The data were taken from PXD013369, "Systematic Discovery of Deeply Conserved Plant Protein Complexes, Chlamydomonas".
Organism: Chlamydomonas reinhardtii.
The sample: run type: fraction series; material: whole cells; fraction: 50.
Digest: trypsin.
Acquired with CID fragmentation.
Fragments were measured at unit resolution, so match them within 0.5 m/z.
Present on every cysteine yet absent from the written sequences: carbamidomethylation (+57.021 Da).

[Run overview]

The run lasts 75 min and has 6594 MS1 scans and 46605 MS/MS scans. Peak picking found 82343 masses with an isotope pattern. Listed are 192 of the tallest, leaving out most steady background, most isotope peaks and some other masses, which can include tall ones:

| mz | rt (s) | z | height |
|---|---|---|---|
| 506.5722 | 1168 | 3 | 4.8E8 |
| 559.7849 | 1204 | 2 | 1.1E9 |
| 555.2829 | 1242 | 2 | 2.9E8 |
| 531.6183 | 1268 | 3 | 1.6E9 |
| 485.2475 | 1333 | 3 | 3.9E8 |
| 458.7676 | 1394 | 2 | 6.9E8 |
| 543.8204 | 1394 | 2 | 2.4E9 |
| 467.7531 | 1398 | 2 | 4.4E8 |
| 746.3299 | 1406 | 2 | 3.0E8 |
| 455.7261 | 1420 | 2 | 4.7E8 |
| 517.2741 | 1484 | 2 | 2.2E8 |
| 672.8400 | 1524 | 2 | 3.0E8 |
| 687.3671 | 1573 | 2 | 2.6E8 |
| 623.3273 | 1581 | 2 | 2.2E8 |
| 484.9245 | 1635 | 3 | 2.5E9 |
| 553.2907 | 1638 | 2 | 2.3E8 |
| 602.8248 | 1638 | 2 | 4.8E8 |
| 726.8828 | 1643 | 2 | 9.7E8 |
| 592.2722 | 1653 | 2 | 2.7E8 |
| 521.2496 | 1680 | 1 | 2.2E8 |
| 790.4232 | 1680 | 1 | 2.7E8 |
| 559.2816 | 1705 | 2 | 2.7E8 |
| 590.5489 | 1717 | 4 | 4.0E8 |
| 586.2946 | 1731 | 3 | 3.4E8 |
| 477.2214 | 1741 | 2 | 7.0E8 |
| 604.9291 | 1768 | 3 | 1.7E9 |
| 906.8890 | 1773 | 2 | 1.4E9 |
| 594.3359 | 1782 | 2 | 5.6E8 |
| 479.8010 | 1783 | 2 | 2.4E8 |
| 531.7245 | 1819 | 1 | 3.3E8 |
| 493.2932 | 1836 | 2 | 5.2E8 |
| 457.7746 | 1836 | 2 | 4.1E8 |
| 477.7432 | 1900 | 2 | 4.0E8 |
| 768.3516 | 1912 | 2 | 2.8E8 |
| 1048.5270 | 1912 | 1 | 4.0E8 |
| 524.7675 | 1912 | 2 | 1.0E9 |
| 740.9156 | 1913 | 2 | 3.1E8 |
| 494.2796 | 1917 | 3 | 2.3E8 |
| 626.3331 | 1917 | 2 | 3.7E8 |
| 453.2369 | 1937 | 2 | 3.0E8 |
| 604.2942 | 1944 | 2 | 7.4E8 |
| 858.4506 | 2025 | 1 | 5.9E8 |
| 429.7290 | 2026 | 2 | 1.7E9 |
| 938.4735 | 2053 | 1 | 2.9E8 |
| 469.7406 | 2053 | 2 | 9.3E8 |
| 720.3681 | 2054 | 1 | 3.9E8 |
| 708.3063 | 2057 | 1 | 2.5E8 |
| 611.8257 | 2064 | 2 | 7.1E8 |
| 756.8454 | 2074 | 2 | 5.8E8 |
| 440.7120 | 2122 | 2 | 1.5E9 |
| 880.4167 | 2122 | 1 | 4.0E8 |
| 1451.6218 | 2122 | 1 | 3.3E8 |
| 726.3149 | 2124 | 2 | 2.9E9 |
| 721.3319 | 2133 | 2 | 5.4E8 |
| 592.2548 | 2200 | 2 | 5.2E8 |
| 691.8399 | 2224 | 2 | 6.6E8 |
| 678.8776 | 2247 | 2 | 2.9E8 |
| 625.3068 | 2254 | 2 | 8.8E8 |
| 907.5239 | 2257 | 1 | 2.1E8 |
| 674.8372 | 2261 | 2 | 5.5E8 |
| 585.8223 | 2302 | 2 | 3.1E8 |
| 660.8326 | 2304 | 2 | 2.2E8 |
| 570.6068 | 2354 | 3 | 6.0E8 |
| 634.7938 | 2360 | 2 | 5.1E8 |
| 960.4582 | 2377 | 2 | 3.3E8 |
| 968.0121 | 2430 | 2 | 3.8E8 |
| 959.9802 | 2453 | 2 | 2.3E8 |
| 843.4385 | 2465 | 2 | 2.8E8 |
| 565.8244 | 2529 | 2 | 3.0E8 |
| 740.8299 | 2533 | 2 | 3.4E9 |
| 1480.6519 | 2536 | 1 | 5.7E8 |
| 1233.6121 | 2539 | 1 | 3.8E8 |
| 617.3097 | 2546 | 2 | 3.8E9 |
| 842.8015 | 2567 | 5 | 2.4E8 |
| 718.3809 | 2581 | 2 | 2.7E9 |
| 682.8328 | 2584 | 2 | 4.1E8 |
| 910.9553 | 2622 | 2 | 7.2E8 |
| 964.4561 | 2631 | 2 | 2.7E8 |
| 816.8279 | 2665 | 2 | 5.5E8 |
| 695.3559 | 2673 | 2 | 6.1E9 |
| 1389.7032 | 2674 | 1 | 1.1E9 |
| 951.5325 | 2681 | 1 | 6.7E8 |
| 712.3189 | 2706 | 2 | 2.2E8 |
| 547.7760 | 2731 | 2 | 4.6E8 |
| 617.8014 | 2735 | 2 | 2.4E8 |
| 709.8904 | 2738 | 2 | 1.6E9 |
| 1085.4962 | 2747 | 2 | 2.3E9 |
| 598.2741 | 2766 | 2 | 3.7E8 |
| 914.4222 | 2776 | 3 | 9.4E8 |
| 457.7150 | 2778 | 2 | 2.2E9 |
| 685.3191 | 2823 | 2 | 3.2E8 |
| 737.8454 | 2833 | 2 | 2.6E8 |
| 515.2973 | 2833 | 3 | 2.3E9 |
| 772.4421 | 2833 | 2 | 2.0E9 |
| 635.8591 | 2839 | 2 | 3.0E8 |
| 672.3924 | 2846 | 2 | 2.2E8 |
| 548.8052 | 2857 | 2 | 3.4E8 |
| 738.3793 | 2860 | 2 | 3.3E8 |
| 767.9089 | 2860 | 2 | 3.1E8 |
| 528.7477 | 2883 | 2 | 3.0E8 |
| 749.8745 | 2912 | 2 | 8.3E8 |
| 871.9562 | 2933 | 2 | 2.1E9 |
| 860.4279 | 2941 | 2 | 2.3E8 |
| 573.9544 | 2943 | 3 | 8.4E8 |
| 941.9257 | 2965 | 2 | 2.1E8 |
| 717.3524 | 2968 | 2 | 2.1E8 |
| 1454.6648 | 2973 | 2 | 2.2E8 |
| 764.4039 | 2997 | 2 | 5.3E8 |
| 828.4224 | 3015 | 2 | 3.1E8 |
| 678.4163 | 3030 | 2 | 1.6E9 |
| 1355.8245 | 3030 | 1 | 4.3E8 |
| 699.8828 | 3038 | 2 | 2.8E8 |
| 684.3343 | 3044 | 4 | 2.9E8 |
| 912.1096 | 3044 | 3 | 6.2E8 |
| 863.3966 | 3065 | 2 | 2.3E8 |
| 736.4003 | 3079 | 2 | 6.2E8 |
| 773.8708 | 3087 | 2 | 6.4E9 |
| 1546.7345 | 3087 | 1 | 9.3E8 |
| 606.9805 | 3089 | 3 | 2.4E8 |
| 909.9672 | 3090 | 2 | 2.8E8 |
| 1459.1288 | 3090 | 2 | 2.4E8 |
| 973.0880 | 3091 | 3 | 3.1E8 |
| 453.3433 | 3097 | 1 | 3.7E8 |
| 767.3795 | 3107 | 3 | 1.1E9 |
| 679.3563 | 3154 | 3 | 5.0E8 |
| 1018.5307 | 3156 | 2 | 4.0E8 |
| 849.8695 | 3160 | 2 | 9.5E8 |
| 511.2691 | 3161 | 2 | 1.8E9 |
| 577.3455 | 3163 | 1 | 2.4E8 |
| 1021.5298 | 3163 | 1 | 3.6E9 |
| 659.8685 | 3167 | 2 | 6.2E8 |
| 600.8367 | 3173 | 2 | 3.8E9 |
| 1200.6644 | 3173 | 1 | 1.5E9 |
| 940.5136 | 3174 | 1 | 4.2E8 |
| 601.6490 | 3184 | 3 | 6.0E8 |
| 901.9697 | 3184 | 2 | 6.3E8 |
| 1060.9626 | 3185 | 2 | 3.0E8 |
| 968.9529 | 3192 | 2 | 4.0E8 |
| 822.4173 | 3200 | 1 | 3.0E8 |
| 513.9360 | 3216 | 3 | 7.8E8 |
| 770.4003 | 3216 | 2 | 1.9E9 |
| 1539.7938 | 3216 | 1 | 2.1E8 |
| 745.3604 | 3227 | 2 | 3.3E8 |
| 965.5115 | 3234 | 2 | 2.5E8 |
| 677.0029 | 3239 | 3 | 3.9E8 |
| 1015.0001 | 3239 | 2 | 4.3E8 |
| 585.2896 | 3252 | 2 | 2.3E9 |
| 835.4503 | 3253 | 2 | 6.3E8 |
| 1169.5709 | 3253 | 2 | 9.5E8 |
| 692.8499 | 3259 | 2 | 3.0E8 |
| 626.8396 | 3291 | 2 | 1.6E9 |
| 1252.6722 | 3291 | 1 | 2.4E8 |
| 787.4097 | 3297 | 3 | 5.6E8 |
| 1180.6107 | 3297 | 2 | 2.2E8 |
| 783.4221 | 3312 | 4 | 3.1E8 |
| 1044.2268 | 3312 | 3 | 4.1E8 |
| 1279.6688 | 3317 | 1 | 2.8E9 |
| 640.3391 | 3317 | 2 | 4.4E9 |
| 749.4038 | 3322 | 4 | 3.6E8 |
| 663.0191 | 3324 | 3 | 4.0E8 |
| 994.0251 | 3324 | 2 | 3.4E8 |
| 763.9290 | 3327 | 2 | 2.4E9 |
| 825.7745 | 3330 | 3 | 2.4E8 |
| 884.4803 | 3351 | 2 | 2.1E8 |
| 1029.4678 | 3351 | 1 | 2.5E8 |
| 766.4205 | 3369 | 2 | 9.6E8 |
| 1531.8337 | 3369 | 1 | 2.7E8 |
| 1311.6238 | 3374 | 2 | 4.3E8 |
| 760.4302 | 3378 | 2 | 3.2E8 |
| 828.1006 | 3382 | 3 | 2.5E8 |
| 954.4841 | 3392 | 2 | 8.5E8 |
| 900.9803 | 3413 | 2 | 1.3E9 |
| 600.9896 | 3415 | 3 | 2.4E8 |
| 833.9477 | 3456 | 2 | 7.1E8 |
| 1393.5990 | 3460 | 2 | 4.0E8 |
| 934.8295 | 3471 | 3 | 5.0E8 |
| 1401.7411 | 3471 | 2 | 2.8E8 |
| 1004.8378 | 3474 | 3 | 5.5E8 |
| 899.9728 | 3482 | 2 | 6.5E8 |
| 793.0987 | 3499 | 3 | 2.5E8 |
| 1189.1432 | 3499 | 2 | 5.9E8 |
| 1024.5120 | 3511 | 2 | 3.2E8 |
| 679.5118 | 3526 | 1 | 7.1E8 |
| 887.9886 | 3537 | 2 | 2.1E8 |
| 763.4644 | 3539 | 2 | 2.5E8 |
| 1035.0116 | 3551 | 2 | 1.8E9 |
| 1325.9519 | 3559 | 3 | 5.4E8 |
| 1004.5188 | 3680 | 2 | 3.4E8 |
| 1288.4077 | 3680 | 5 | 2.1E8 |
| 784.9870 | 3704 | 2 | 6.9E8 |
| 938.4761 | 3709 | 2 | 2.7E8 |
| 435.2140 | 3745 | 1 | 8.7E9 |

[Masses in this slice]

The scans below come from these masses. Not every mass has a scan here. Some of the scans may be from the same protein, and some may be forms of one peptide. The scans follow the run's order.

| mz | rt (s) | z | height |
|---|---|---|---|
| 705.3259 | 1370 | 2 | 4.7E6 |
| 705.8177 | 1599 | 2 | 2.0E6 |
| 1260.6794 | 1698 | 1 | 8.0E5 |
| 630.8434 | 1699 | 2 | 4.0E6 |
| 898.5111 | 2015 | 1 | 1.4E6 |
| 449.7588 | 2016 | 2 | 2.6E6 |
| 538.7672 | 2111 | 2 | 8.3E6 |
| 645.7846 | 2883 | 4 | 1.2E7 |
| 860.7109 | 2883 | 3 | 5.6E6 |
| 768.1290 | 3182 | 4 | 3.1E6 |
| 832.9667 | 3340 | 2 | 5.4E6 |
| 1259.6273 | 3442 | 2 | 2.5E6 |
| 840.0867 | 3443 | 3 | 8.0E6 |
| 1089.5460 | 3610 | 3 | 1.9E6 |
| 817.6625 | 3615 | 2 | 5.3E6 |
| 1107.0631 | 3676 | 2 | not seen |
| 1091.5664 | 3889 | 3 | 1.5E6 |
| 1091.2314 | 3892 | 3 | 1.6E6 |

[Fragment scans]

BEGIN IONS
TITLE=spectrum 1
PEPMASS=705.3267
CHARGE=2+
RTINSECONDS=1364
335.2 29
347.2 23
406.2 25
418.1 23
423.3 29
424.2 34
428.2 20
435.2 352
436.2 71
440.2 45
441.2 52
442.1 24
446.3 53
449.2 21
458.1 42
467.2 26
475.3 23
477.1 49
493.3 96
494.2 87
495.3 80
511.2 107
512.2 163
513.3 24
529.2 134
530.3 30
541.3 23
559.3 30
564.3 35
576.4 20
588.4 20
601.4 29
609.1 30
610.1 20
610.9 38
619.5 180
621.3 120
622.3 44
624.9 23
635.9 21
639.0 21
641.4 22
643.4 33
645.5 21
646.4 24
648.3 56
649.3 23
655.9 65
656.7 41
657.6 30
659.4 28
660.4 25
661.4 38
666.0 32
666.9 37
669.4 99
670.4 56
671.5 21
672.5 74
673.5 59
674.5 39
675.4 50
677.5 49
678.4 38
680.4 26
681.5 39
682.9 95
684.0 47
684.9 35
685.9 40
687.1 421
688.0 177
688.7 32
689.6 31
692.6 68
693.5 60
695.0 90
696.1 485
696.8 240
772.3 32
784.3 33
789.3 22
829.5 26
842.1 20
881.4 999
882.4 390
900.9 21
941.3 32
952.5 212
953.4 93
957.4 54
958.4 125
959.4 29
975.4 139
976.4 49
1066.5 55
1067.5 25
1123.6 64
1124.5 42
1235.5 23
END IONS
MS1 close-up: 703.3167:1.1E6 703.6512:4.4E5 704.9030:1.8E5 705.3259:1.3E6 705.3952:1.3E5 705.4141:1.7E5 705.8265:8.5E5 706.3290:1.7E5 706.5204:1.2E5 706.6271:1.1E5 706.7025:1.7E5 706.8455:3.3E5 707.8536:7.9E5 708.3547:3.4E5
Suggested sequence: ATNGNAPYGEPYR, probability 0.99
Annotated peaks: [(881.4, "y7"), (696.1, "parent-H2O²⁺"), (882.4, "y7+i"), (435.2, "y3"), (952.5, "y8"), (619.5, "y11²⁺"), (512.2, "b6-NH3"), (975.4, "b10"), (529.2, "b6"), (958.4, "b10-NH3"), (621.3, "y5"), (511.2, "b6-H2O"), (953.4, "y8+i"), (436.2, "y3+i"), (1123.6, "y10"), (1066.5, "y9"), (957.4, "b10-H2O"), (441.2, "b5-NH3"), (976.4, "b10+i"), (440.2, "b5-H2O"), (622.3, "y5+i"), (1124.5, "y10+i"), (458.1, "b5"), (564.3, "y4"), (784.3, "y6"), (772.3, "b8-NH3"), (530.3, "b6+i"), (959.4, "b10-NH3+i"), (1067.5, "y9+i"), (513.3, "b6-NH3+i"), (1235.5, "b12"), (789.3, "b8")]

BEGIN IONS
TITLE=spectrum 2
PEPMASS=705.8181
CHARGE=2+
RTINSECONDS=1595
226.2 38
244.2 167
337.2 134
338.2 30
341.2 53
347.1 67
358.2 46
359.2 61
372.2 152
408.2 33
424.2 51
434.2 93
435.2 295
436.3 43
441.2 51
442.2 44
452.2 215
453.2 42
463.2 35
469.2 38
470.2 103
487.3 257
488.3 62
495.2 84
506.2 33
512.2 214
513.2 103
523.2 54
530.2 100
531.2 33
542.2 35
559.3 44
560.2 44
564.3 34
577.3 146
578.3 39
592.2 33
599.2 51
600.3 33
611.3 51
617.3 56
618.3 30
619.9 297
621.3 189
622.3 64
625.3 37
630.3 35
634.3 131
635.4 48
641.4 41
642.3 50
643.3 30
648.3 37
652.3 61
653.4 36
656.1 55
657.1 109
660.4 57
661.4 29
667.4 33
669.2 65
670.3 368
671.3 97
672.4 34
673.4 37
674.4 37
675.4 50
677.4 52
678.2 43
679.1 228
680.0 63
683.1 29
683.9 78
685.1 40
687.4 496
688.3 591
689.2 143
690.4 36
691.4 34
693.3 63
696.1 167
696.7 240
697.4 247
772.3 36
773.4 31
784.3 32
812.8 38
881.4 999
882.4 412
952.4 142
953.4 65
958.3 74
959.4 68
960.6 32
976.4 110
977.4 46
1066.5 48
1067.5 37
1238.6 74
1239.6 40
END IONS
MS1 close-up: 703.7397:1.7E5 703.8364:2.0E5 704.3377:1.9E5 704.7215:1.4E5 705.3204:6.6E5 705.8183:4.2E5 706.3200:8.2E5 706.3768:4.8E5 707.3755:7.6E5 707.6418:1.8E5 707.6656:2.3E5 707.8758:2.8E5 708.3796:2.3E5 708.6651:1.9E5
Relative to scan 1, the neutral mass is about 0.98 Da heavier. The peaks in common include that scan's y3, y4, y5, y6, y7, y8, y9 and y11²⁺.
Suggested sequence: ATN[Deamidated]GNAPYGEPYR, probability 0.95
Annotated peaks: [(881.4, "y7"), (882.4, "y7+i"), (670.3, "y12²⁺"), (619.9, "y11²⁺"), (435.2, "y3"), (696.7, "parent-H2O²⁺"), (512.2, "b6-H2O"), (621.3, "y5"), (952.4, "y8"), (976.4, "b10"), (530.2, "b6"), (1238.6, "y11"), (958.3, "b10-H2O"), (953.4, "y8+i"), (622.3, "y5+i"), (599.2, "a7"), (1066.5, "y9"), (977.4, "b10+i"), (436.3, "y3+i"), (1239.6, "y11+i"), (1067.5, "y9+i"), (772.3, "b8-H2O"), (564.3, "y4"), (531.2, "b6+i"), (784.3, "y6")]

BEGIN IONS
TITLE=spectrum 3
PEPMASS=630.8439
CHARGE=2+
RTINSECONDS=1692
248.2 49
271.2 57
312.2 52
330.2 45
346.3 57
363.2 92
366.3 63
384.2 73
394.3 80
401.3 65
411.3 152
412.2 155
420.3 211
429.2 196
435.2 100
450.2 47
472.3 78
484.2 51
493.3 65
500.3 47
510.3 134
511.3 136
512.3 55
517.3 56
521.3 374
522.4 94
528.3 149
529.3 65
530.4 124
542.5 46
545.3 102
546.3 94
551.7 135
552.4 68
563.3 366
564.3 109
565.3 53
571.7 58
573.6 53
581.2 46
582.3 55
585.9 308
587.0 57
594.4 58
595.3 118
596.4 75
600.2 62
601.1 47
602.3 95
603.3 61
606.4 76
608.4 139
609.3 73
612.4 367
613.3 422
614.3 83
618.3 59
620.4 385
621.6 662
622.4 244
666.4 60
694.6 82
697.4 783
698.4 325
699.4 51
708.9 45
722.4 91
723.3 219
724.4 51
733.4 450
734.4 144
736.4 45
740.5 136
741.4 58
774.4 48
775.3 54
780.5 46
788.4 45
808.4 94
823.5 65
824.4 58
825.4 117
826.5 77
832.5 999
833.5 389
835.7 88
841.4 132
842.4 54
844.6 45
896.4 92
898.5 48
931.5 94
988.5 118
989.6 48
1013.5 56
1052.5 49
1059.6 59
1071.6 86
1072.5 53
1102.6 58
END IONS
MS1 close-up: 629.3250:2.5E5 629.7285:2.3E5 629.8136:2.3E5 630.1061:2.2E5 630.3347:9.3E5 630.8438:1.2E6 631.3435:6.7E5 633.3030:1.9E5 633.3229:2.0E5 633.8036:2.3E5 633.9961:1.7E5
Suggested sequence: SANGVVLVTGDTK, probability 0.99
Annotated peaks: [(832.5, "y8"), (621.6, "parent-H2O²⁺"), (733.4, "y7"), (833.5, "y8+i"), (620.4, "y6"), (521.3, "y5"), (723.3, "b8-NH3"), (420.3, "y4"), (429.2, "b5"), (412.2, "b5-NH3"), (411.3, "b5-H2O"), (528.3, "b6"), (734.4, "y7+i"), (511.3, "b6-NH3"), (740.5, "b8"), (510.3, "b6-H2O"), (841.4, "b9"), (988.5, "y10"), (931.5, "y9"), (522.4, "y5+i"), (363.2, "y3"), (722.4, "b8-H2O"), (401.3, "a5"), (823.5, "b9-H2O"), (529.3, "b6+i"), (741.4, "b8+i"), (1102.6, "y11"), (346.3, "y3-NH3"), (1013.5, "b11"), (512.3, "b6-NH3+i"), (842.4, "b9+i"), (312.2, "b4-H2O"), (724.4, "b8-NH3+i"), (248.2, "y2"), (898.5, "b10"), (989.6, "y10+i"), (330.2, "b4")]

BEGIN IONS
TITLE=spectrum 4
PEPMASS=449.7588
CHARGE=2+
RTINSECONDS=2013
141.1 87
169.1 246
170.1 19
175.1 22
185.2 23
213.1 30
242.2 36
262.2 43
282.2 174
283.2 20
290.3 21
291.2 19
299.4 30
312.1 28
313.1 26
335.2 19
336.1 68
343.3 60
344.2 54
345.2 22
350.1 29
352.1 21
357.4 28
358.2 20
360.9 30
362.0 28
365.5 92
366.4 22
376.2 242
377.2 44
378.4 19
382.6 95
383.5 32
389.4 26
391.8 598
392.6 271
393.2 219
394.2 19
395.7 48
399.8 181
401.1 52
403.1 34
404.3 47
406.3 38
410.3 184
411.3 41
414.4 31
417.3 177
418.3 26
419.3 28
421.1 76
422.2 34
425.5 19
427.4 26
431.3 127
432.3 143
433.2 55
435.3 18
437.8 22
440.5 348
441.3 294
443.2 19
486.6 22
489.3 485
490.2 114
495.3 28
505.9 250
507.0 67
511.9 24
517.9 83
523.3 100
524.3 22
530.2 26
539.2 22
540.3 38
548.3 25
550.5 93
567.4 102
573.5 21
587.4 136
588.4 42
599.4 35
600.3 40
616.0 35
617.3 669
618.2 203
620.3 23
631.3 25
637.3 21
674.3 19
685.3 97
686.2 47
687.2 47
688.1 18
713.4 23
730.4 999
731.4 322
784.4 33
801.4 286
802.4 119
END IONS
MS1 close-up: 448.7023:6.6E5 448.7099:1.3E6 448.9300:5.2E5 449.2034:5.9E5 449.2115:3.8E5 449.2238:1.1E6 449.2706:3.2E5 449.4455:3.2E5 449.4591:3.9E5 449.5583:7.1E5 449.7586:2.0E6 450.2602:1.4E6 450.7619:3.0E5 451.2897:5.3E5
Suggested sequence: PALQLNSR, probability 0.99
Annotated peaks: [(730.4, "y6"), (617.3, "y5"), (489.3, "y4"), (440.5, "parent-H2O²⁺"), (731.4, "y6+i"), (801.4, "y7"), (169.1, "b2"), (376.2, "y3"), (393.2, "b4-NH3"), (618.2, "y5+i"), (410.3, "b4"), (282.2, "b3"), (802.4, "y7+i"), (490.2, "y4+i"), (523.3, "b5"), (141.1, "a2"), (377.2, "y3+i"), (262.2, "y2"), (411.3, "b4+i"), (600.3, "y5-NH3"), (599.4, "y5-H2O"), (784.4, "y7-NH3"), (713.4, "y6-NH3"), (620.3, "b6-NH3"), (175.1, "y1"), (524.3, "b5+i"), (637.3, "b6"), (394.2, "b4-NH3+i")]

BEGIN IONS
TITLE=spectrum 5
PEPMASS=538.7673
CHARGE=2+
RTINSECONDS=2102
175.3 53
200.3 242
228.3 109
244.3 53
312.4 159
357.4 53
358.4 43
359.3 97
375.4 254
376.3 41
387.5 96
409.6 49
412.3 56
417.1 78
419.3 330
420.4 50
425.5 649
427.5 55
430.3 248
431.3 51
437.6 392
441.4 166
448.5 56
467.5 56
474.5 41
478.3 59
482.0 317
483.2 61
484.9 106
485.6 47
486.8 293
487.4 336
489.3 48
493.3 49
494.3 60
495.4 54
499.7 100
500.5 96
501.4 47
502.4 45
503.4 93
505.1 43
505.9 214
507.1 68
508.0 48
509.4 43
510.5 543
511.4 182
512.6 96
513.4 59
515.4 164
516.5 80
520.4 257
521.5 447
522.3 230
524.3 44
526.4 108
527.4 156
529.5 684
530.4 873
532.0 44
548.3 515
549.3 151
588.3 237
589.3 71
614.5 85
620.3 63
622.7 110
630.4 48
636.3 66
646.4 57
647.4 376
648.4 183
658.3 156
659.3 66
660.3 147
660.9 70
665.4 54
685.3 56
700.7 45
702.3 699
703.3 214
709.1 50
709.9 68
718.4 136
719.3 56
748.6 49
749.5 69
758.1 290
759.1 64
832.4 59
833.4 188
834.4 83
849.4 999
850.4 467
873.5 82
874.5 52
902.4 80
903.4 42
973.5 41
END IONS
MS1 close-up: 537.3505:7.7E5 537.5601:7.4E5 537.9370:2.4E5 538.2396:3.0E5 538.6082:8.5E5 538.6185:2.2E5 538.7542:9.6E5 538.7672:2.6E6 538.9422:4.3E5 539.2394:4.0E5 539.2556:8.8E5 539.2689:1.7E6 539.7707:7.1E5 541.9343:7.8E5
Suggested sequence: NLFNFEHR, probability 0.99
Annotated peaks: [(849.4, "y6"), (702.3, "y5"), (529.5, "parent-H2O²⁺"), (425.5, "y6²⁺"), (850.4, "y6+i"), (482.0, "y7²⁺"), (375.4, "b3"), (200.3, "a2"), (588.3, "y4"), (703.3, "y5+i"), (441.4, "y3"), (312.4, "y2"), (228.3, "b2"), (902.4, "b7"), (589.3, "y4+i"), (636.3, "b5"), (832.4, "y6-NH3"), (685.3, "y5-NH3"), (175.3, "y1"), (489.3, "b4"), (903.4, "b7+i"), (376.3, "b3+i")]

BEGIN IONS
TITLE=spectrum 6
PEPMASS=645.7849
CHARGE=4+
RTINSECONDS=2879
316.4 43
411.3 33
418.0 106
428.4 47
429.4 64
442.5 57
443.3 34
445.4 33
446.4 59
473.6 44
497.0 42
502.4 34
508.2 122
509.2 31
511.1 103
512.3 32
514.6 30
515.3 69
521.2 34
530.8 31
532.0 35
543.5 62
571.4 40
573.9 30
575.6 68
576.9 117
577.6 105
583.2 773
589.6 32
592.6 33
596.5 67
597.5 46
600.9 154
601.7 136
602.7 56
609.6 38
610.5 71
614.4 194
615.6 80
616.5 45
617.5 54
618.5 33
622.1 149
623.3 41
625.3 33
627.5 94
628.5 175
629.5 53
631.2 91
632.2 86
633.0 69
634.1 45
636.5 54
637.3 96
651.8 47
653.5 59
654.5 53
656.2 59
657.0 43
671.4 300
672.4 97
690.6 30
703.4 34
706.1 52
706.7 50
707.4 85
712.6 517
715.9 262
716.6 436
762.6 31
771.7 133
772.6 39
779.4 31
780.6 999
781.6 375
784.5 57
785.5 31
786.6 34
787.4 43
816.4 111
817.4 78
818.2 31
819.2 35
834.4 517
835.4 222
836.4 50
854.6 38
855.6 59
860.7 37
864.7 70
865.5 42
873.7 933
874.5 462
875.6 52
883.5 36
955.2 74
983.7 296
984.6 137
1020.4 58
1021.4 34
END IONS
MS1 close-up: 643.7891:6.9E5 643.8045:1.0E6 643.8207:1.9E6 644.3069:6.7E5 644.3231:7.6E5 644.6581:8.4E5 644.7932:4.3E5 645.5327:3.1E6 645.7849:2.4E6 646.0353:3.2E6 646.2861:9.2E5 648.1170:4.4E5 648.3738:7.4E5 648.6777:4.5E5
Suggested sequence: QDSDPAGYWEETWMGHTDTKPK picked at isotope +1, probability 0.99
Annotated peaks: [(780.6, "y13²⁺"), (873.7, "y14²⁺"), (834.4, "b8"), (671.4, "b7"), (983.7, "y16²⁺"), (715.9, "y12²⁺"), (835.4, "b8+i"), (614.4, "b6"), (600.9, "y10²⁺"), (816.4, "b8-H2O"), (672.4, "b7+i"), (637.3, "y15³⁺"), (1020.4, "b9"), (883.5, "y8"), (1021.4, "b9+i")]

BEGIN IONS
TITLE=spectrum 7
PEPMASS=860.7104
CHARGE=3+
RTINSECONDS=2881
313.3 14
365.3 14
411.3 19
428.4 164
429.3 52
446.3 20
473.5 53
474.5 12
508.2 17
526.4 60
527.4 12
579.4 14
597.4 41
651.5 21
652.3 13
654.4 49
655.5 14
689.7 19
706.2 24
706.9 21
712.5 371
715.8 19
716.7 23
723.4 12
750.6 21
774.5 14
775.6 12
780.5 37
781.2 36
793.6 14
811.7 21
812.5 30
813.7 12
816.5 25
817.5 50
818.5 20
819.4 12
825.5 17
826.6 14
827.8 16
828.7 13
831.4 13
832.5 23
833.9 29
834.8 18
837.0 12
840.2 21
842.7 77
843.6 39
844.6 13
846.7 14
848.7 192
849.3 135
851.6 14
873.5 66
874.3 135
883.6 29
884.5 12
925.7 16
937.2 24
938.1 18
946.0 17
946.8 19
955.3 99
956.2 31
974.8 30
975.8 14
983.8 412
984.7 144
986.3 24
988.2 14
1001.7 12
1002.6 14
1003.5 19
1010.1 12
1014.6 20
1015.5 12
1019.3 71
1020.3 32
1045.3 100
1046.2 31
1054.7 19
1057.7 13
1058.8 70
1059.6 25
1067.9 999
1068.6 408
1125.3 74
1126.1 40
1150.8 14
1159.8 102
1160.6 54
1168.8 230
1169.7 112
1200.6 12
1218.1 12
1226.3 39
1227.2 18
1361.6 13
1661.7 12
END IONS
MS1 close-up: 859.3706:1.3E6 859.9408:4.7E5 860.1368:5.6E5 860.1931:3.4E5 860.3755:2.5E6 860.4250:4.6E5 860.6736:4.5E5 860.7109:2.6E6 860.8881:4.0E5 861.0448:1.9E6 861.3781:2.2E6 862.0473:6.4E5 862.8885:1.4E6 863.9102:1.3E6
Suggested sequence: QDSDPAGYWEETWMGHTDTKPK picked at isotope +1, probability 0.99
Annotated peaks: [(1067.9, "y18²⁺"), (983.8, "y16²⁺"), (1168.8, "y20²⁺ or b20²⁺"), (848.7, "b14²⁺"), (1159.8, "y20-H2O²⁺ or b20-H2O²⁺"), (1045.3, "b18-H2O²⁺ or b18-NH3²⁺"), (955.3, "y15²⁺"), (1125.3, "y19²⁺"), (873.5, "y14²⁺"), (1226.3, "y21²⁺"), (780.5, "y13²⁺"), (883.6, "y8"), (706.9, "y12-H2O²⁺"), (651.5, "y11²⁺"), (446.3, "b4"), (884.5, "y8+i")]

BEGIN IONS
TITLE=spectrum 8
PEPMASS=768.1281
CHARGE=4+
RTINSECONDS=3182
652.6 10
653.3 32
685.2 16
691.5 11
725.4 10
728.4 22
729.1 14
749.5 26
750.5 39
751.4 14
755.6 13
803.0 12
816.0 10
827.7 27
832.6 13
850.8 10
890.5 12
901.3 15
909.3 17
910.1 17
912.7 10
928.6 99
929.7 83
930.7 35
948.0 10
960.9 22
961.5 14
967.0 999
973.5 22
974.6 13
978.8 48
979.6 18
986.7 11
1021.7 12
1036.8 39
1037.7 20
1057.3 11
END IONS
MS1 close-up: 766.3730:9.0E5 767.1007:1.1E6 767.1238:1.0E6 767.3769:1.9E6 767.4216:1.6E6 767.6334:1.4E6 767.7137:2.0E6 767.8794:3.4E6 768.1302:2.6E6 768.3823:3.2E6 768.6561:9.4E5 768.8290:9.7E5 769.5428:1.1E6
Suggested sequence: none found

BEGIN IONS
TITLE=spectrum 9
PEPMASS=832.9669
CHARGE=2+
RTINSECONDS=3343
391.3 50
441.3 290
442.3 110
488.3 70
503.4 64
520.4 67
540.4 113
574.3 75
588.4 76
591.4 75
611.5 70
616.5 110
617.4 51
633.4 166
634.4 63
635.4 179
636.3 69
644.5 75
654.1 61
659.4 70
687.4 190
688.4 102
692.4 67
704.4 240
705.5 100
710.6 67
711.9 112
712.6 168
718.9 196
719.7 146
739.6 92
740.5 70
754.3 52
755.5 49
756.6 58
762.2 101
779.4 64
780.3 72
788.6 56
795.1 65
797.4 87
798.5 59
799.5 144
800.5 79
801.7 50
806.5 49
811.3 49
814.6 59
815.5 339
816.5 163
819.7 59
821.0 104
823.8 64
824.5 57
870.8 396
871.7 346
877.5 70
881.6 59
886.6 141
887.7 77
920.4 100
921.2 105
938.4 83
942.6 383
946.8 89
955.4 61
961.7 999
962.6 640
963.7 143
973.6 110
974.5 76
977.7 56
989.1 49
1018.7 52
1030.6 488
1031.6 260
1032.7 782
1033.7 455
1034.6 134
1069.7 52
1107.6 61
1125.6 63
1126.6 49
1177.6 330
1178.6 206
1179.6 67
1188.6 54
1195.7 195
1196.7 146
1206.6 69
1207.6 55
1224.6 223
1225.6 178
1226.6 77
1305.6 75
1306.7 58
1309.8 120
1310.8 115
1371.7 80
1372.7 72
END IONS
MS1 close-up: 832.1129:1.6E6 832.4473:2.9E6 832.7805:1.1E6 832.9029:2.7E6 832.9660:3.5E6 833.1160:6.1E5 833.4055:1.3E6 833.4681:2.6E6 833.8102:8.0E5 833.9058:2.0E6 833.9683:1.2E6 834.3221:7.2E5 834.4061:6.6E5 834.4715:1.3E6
Suggested sequence: LELNYAPFTLAVSVK, probability 0.99
Annotated peaks: [(961.7, "y9"), (1032.7, "y10"), (962.6, "y9+i"), (1033.7, "y10+i"), (704.4, "b6"), (1195.7, "y11"), (687.4, "b6-NH3"), (633.4, "b5"), (1196.7, "y11+i"), (1309.8, "y12"), (1310.8, "y12+i"), (616.5, "y6"), (688.4, "b6-NH3+i"), (705.5, "b6+i"), (503.4, "y5"), (634.4, "b5+i"), (617.4, "y6+i")]

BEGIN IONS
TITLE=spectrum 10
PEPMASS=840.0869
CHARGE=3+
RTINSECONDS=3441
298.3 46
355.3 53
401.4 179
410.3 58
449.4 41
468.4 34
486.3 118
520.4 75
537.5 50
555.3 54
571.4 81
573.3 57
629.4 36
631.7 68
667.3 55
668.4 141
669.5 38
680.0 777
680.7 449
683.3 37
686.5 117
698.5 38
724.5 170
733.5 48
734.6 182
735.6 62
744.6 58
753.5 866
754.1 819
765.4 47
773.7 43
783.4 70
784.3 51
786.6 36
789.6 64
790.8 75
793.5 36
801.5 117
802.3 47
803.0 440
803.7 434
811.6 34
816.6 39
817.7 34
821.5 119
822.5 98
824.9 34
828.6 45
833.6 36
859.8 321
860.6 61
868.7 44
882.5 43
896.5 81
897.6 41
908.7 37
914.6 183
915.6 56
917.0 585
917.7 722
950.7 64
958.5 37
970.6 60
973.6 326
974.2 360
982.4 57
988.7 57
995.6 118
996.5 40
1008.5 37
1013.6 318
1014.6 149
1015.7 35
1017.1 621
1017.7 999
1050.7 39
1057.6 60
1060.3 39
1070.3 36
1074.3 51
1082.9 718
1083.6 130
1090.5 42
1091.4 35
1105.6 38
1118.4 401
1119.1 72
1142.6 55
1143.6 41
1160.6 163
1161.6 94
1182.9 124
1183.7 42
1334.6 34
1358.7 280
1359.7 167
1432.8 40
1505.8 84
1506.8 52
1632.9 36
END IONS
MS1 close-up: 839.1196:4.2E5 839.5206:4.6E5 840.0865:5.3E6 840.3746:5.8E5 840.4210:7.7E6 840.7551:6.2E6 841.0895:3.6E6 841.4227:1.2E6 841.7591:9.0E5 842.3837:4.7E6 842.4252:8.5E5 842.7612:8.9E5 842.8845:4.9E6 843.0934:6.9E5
Suggested sequence: GPEAMSLDLVFPGFSHVYGIPER, probability 0.99
Annotated peaks: [(753.5, "y13²⁺"), (680.0, "y12²⁺"), (1082.9, "y19²⁺"), (1017.1, "y18²⁺"), (917.0, "y16²⁺"), (803.0, "y14²⁺"), (1118.4, "y20²⁺"), (973.6, "y17²⁺"), (859.8, "y15²⁺"), (1013.6, "b10"), (1358.7, "y12"), (914.6, "b9"), (734.6, "y6"), (401.4, "y3 or b8²⁺"), (1359.7, "y12+i"), (1160.6, "b11"), (1014.6, "b10+i"), (668.4, "b7-H2O"), (1182.9, "y21²⁺"), (821.5, "y22³⁺"), (486.3, "b5"), (995.6, "b10-H2O"), (801.5, "b8"), (686.5, "b7"), (1161.6, "b11+i"), (1505.8, "y13"), (896.5, "b9-H2O"), (571.4, "y5"), (783.4, "b8-H2O"), (735.6, "y6+i"), (970.6, "y8"), (1057.6, "y9"), (573.3, "b6"), (915.6, "b9+i"), (1142.6, "b11-H2O"), (555.3, "b6-H2O"), (355.3, "b4"), (1506.8, "y13+i"), (802.3, "b8+i"), (897.6, "b9-H2O+i"), (1143.6, "b11-H2O+i"), (996.5, "b10-H2O+i"), (669.5, "b7-H2O+i"), (833.6, "y7"), (629.4, "b12²⁺"), (468.4, "b5-H2O")]

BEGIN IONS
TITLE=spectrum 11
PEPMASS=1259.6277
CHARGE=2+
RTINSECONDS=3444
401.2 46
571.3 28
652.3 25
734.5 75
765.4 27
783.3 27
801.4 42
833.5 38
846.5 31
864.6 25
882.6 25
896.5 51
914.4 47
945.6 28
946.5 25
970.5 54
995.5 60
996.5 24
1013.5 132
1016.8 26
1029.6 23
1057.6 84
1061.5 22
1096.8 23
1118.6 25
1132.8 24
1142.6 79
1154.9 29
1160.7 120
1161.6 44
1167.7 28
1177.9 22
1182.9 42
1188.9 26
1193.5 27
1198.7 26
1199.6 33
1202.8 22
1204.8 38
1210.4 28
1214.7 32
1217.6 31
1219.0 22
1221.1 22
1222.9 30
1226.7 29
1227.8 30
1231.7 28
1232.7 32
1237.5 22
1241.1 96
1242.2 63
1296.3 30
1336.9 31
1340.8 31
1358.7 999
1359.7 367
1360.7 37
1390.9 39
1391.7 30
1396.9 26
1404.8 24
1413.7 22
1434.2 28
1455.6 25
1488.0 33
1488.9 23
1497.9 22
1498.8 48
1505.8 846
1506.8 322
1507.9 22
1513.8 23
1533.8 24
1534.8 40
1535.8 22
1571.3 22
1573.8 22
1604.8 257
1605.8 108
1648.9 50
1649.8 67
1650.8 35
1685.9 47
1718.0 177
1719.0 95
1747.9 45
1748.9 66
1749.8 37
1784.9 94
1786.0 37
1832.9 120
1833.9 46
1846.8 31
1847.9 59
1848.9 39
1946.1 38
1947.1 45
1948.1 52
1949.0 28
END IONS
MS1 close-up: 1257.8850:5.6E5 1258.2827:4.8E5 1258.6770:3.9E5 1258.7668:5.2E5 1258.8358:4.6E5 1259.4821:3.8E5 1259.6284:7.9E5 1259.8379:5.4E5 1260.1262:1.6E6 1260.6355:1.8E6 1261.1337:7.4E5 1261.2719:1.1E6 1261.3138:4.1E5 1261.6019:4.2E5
The same neutral mass as scan 10, in a different charge state and at about the same time. Recurring here: that scan's b11, y5, y6, y7, y8, y9, y12 and y13.
Suggested sequence: GPEAMSLDLVFPGFSHVYGIPER, probability 0.99
Annotated peaks: [(1358.7, "y12"), (1505.8, "y13"), (1359.7, "y12+i"), (1506.8, "y13+i"), (1604.8, "y14"), (1718.0, "y15"), (1013.5, "b10"), (1832.9, "y16"), (1160.7, "b11"), (1605.8, "y14+i"), (1719.0, "y15+i"), (1784.9, "b17"), (1057.6, "y9"), (1142.6, "b11-H2O"), (734.5, "y6"), (995.5, "b10-H2O"), (970.5, "y8"), (896.5, "b9-H2O"), (914.4, "b9"), (1685.9, "b16"), (401.2, "y3"), (1833.9, "y16+i"), (1947.1, "y17+i"), (1161.6, "b11+i"), (801.4, "b8"), (1946.1, "y17"), (1204.8, "y10"), (833.5, "y7"), (1786.0, "b17+i"), (1340.8, "y12-H2O"), (571.3, "y5"), (783.3, "b8-H2O"), (996.5, "b10-H2O+i")]

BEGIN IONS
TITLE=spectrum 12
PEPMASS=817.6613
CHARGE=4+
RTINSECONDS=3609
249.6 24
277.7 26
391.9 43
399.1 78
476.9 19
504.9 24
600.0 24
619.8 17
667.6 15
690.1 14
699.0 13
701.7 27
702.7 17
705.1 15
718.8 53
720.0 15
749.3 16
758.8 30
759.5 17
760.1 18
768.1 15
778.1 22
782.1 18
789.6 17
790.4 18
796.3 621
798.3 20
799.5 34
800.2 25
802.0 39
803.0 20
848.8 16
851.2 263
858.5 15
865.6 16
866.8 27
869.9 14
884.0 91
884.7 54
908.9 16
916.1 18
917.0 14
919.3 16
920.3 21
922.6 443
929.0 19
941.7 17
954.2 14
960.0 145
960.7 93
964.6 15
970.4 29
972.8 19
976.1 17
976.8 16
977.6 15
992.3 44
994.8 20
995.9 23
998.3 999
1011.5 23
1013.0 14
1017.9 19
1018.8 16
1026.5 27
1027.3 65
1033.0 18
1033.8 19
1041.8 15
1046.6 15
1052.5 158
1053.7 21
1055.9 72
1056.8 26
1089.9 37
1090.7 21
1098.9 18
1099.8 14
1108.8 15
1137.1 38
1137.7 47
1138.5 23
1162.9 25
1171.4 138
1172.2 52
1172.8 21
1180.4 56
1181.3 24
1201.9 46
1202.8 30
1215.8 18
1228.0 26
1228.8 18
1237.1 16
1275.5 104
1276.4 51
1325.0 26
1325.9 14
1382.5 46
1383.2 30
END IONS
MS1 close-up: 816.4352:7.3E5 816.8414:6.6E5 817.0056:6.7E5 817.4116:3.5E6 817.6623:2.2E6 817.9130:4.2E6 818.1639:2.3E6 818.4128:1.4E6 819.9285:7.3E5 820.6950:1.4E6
Suggested sequence: LYNLDVFEYLDDHPFGLYGSIPVMLAHK picked at isotope +1, probability 0.90; or LYN[Deamidated]LDVFEYLDDHPFGLYGSIPVMLAHK, probability 0.10
Annotated peaks, taking the likeliest candidate: [(1052.5, "y10"), (960.0, "y25³⁺"), (1171.4, "b20-H2O²⁺ or b20-NH3²⁺"), (1275.5, "y22²⁺"), (884.0, "y16²⁺"), (1026.5, "b17²⁺"), (1053.7, "y10+i")]

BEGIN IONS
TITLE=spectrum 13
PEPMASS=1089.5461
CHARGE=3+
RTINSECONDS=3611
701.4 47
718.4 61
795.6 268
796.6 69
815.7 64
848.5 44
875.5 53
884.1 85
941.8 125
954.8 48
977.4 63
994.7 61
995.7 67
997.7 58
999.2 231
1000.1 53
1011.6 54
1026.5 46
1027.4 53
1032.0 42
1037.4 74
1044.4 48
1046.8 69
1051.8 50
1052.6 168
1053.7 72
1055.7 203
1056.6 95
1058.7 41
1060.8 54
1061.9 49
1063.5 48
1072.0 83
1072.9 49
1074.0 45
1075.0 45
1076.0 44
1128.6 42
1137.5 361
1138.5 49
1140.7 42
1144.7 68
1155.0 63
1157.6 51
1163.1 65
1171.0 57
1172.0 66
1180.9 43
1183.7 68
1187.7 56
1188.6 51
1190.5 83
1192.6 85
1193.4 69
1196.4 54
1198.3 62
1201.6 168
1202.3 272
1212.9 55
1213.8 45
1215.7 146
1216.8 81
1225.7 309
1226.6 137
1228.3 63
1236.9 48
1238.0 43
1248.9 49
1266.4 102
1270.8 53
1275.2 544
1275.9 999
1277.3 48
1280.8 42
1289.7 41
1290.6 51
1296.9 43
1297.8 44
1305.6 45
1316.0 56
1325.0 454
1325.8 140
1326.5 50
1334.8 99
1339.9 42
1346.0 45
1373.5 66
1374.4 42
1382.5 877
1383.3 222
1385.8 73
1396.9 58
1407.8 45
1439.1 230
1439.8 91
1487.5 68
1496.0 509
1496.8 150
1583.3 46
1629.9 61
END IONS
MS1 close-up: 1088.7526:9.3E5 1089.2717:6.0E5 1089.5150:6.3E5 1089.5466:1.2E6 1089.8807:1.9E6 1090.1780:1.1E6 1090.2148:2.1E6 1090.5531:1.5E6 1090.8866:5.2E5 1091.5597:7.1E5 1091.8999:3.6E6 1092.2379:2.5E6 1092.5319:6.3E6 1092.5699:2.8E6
Suggested sequence: LYNLDVFEYLDDHPFGLYGSIPVMLAHK, probability 0.99
Annotated peaks: [(1382.5, "y24²⁺"), (1275.2, "y22²⁺"), (1496.0, "y26²⁺"), (1325.0, "y23²⁺"), (1137.5, "y20²⁺"), (795.6, "y7"), (999.2, "y18²⁺"), (1439.1, "y25²⁺"), (1055.7, "y19²⁺"), (1201.6, "y21²⁺"), (1052.6, "y10"), (1215.7, "y11"), (941.8, "y17²⁺ or b15²⁺"), (1266.4, "y22-H2O²⁺"), (1334.8, "b23²⁺"), (884.1, "y16²⁺"), (1216.8, "y11+i"), (1053.7, "y10+i"), (796.6, "y7+i"), (995.7, "y9"), (718.4, "b6"), (1629.9, "y15"), (1270.8, "b10"), (1157.6, "b9")]

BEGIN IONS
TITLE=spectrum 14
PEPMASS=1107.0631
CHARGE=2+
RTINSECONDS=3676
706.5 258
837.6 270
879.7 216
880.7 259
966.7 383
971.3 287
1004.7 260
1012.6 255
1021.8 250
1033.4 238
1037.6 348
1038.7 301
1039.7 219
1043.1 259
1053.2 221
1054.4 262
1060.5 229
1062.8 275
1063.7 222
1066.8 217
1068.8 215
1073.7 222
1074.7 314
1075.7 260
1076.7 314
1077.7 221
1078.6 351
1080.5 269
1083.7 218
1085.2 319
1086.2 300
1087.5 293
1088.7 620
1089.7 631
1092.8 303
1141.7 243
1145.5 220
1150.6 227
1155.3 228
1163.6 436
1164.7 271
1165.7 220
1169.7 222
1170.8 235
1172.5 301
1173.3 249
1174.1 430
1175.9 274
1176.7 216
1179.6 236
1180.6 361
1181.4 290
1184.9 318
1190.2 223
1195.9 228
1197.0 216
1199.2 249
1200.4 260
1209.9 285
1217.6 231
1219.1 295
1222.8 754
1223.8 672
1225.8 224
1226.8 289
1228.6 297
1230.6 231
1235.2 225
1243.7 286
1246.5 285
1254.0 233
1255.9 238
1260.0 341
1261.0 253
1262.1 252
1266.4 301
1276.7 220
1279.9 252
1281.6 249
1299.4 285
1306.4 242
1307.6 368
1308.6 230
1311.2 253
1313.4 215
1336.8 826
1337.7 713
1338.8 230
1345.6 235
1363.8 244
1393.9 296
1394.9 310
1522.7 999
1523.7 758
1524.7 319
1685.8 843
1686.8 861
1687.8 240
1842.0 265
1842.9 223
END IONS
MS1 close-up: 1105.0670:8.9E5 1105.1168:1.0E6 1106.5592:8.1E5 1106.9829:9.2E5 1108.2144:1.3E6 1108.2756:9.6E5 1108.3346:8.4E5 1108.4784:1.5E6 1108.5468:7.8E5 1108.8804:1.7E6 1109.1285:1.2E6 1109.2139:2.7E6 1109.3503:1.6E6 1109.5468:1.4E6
Suggested sequence: GLTVGVYWNNAAEMFVDVVK picked at isotope +1, probability 0.99
Annotated peaks: [(1522.7, "y13"), (1686.8, "y14+i"), (1685.8, "y14"), (1336.8, "y12"), (1523.7, "y13+i"), (1222.8, "y11"), (1337.7, "y12+i"), (1223.8, "y11+i"), (966.7, "y8"), (1037.6, "y9"), (1228.6, "b12-H2O"), (971.3, "y17²⁺"), (837.6, "y7"), (1842.0, "y16"), (706.5, "y6"), (1021.8, "y18²⁺"), (1842.9, "y16+i")]

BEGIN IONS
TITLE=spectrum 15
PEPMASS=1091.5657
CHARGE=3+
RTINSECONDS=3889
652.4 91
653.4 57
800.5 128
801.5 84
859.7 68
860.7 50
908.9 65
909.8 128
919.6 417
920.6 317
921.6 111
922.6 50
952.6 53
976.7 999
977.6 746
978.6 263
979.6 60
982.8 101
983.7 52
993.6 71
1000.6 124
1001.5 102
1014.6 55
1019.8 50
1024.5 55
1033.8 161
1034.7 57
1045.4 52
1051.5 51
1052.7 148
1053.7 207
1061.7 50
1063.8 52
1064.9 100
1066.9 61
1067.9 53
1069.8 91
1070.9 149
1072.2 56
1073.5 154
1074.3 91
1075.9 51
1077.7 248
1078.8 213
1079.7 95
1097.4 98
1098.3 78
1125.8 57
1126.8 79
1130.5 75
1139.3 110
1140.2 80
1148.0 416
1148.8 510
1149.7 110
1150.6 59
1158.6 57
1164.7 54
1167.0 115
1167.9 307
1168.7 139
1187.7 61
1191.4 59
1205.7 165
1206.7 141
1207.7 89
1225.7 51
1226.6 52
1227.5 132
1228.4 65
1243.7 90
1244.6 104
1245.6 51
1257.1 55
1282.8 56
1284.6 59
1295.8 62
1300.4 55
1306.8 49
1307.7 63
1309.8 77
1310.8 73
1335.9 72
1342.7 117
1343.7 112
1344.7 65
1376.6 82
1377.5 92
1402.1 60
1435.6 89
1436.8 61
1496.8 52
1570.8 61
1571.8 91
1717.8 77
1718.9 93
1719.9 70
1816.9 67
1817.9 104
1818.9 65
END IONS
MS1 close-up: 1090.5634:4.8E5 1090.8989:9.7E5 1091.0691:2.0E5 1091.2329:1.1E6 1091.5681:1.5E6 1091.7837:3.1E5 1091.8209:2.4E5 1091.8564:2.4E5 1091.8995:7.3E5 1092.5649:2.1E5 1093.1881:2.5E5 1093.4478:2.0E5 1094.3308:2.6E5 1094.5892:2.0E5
Suggested sequence: DVGTQWIAESGVVDLFVFTGATGPAVLASYAK picked at isotope +3, probability 0.90
Annotated peaks: [(976.7, "y10"), (977.6, "y10+i"), (1148.8, "y12"), (919.6, "y9"), (1148.0, "b22²⁺"), (1077.7, "y11"), (1078.8, "y11+i"), (1205.7, "y13"), (1052.7, "b20-H2O²⁺"), (1206.7, "y13+i"), (800.5, "b7"), (1000.6, "b9"), (1342.7, "b13"), (1343.7, "b13+i"), (1149.7, "y12+i"), (982.8, "b18²⁺"), (1097.4, "b21²⁺"), (652.4, "y6"), (1243.7, "b12"), (801.5, "b7+i"), (1309.8, "b26²⁺"), (859.7, "b16²⁺"), (1816.9, "b17"), (1570.8, "b15"), (1187.7, "y13-H2O"), (1063.8, "y21²⁺"), (1225.7, "b12-H2O"), (1061.7, "b20²⁺"), (1306.8, "y14")]

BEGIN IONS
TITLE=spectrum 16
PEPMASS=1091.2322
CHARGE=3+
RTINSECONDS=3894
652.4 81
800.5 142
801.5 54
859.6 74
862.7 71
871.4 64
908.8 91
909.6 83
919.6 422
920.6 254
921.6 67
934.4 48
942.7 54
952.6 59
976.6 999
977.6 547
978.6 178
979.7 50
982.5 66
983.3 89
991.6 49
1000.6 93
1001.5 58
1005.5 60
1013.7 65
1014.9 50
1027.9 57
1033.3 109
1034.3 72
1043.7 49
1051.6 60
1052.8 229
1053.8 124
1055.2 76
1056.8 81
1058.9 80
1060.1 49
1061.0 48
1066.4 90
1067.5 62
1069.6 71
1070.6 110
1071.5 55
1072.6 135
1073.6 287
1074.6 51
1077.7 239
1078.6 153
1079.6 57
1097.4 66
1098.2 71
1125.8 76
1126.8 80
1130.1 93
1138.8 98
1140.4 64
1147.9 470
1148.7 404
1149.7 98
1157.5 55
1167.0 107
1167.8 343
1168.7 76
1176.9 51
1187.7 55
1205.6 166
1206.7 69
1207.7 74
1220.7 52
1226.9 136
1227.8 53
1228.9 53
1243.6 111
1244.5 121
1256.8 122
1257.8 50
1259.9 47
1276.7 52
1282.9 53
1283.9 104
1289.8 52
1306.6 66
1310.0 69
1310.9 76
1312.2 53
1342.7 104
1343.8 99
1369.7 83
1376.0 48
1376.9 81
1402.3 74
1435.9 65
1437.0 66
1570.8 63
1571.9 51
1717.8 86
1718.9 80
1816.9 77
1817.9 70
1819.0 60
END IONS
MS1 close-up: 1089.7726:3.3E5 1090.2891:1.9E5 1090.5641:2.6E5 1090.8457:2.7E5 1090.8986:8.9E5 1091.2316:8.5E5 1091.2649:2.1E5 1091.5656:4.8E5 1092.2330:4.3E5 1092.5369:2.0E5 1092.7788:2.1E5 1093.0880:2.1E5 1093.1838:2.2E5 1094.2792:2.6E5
Suggested sequence: DVGTQWIAESGVVDLFVFTGATGPAVLASYAK picked at isotope +2, probability 0.90
Annotated peaks: [(976.6, "y10"), (977.6, "y10+i"), (1147.9, "b22²⁺"), (919.6, "y9"), (920.6, "y9+i"), (1077.7, "y11"), (1052.8, "b20-H2O²⁺"), (1205.6, "y13"), (1078.6, "y11+i"), (800.5, "b7"), (1243.6, "b12"), (1033.3, "b19²⁺"), (1342.7, "b13"), (1343.8, "b13+i"), (1138.8, "b22-H2O²⁺"), (1000.6, "b9"), (908.8, "b17²⁺"), (1717.8, "b16"), (652.4, "y6"), (1718.9, "b16+i"), (1816.9, "b17"), (1069.6, "b10-H2O"), (1817.9, "b17+i"), (1206.7, "y13+i"), (871.4, "b8"), (1570.8, "b15"), (1001.5, "b9+i"), (1187.7, "y13-H2O"), (801.5, "b7+i"), (1571.9, "b15+i")]

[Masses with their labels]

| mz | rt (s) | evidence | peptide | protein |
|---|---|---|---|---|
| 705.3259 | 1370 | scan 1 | ATNGNAPYGEPYR | Glucosidase II subunit alpha (A0A2K3DYA8) |
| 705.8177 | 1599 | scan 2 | ATN[Deamidated]GNAPYGEPYR | Glucosidase II subunit alpha (A0A2K3DYA8) |
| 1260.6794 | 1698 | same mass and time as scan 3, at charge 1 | SANGVVLVTGDTK | Glucosidase II subunit alpha (A0A2K3DYA8) |
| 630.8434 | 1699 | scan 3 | SANGVVLVTGDTK | Glucosidase II subunit alpha (A0A2K3DYA8) |
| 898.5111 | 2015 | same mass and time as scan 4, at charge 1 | PALQLNSR | Glucosidase II subunit alpha (A0A2K3DYA8) |
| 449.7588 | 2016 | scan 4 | PALQLNSR | Glucosidase II subunit alpha (A0A2K3DYA8) |
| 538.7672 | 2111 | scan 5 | NLFNFEHR | Glucosidase II subunit alpha (A0A2K3DYA8) |
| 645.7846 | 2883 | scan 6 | QDSDPAGYWEETWMGHTDTKPK picked at isotope +1 | Glucosidase II subunit alpha (A0A2K3DYA8) |
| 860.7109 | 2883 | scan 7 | QDSDPAGYWEETWMGHTDTKPK picked at isotope +1 | Glucosidase II subunit alpha (A0A2K3DYA8) |
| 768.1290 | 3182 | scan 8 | no label | - |
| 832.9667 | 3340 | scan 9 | LELNYAPFTLAVSVK | Glucosidase II subunit alpha (A0A2K3DYA8) |
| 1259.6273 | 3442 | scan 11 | GPEAMSLDLVFPGFSHVYGIPER | Glucosidase II subunit alpha (A0A2K3DYA8) |
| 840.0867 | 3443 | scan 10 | GPEAMSLDLVFPGFSHVYGIPER | Glucosidase II subunit alpha (A0A2K3DYA8) |
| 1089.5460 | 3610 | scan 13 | LYNLDVFEYLDDHPFGLYGSIPVMLAHK | Glucosidase II subunit alpha (A0A2K3DYA8) |
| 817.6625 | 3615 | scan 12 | LYNLDVFEYLDDHPFGLYGSIPVMLAHK picked at isotope +1 | Glucosidase II subunit alpha (A0A2K3DYA8) |
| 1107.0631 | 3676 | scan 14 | GLTVGVYWNNAAEMFVDVVK picked at isotope +1 | Glucosidase II subunit alpha (A0A2K3DYA8) |
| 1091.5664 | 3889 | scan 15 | DVGTQWIAESGVVDLFVFTGATGPAVLASYAK picked at isotope +3 | Glucosidase II subunit alpha (A0A2K3DYA8) |
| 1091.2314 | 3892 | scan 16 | DVGTQWIAESGVVDLFVFTGATGPAVLASYAK picked at isotope +2 | Glucosidase II subunit alpha (A0A2K3DYA8) |

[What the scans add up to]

- Scans 1, 2, 3, 4, 5, 6, 7, 9, 10, 11, 12, 13, 14, 15 and 16: 10 peptides of Glucosidase II subunit alpha (CHLRE_03g190500v5, A0A2K3DYA8). These scans cover residues 126-153, 156-171, 175-219, 227-267, 269-288 and 291-322 of its 907 residues.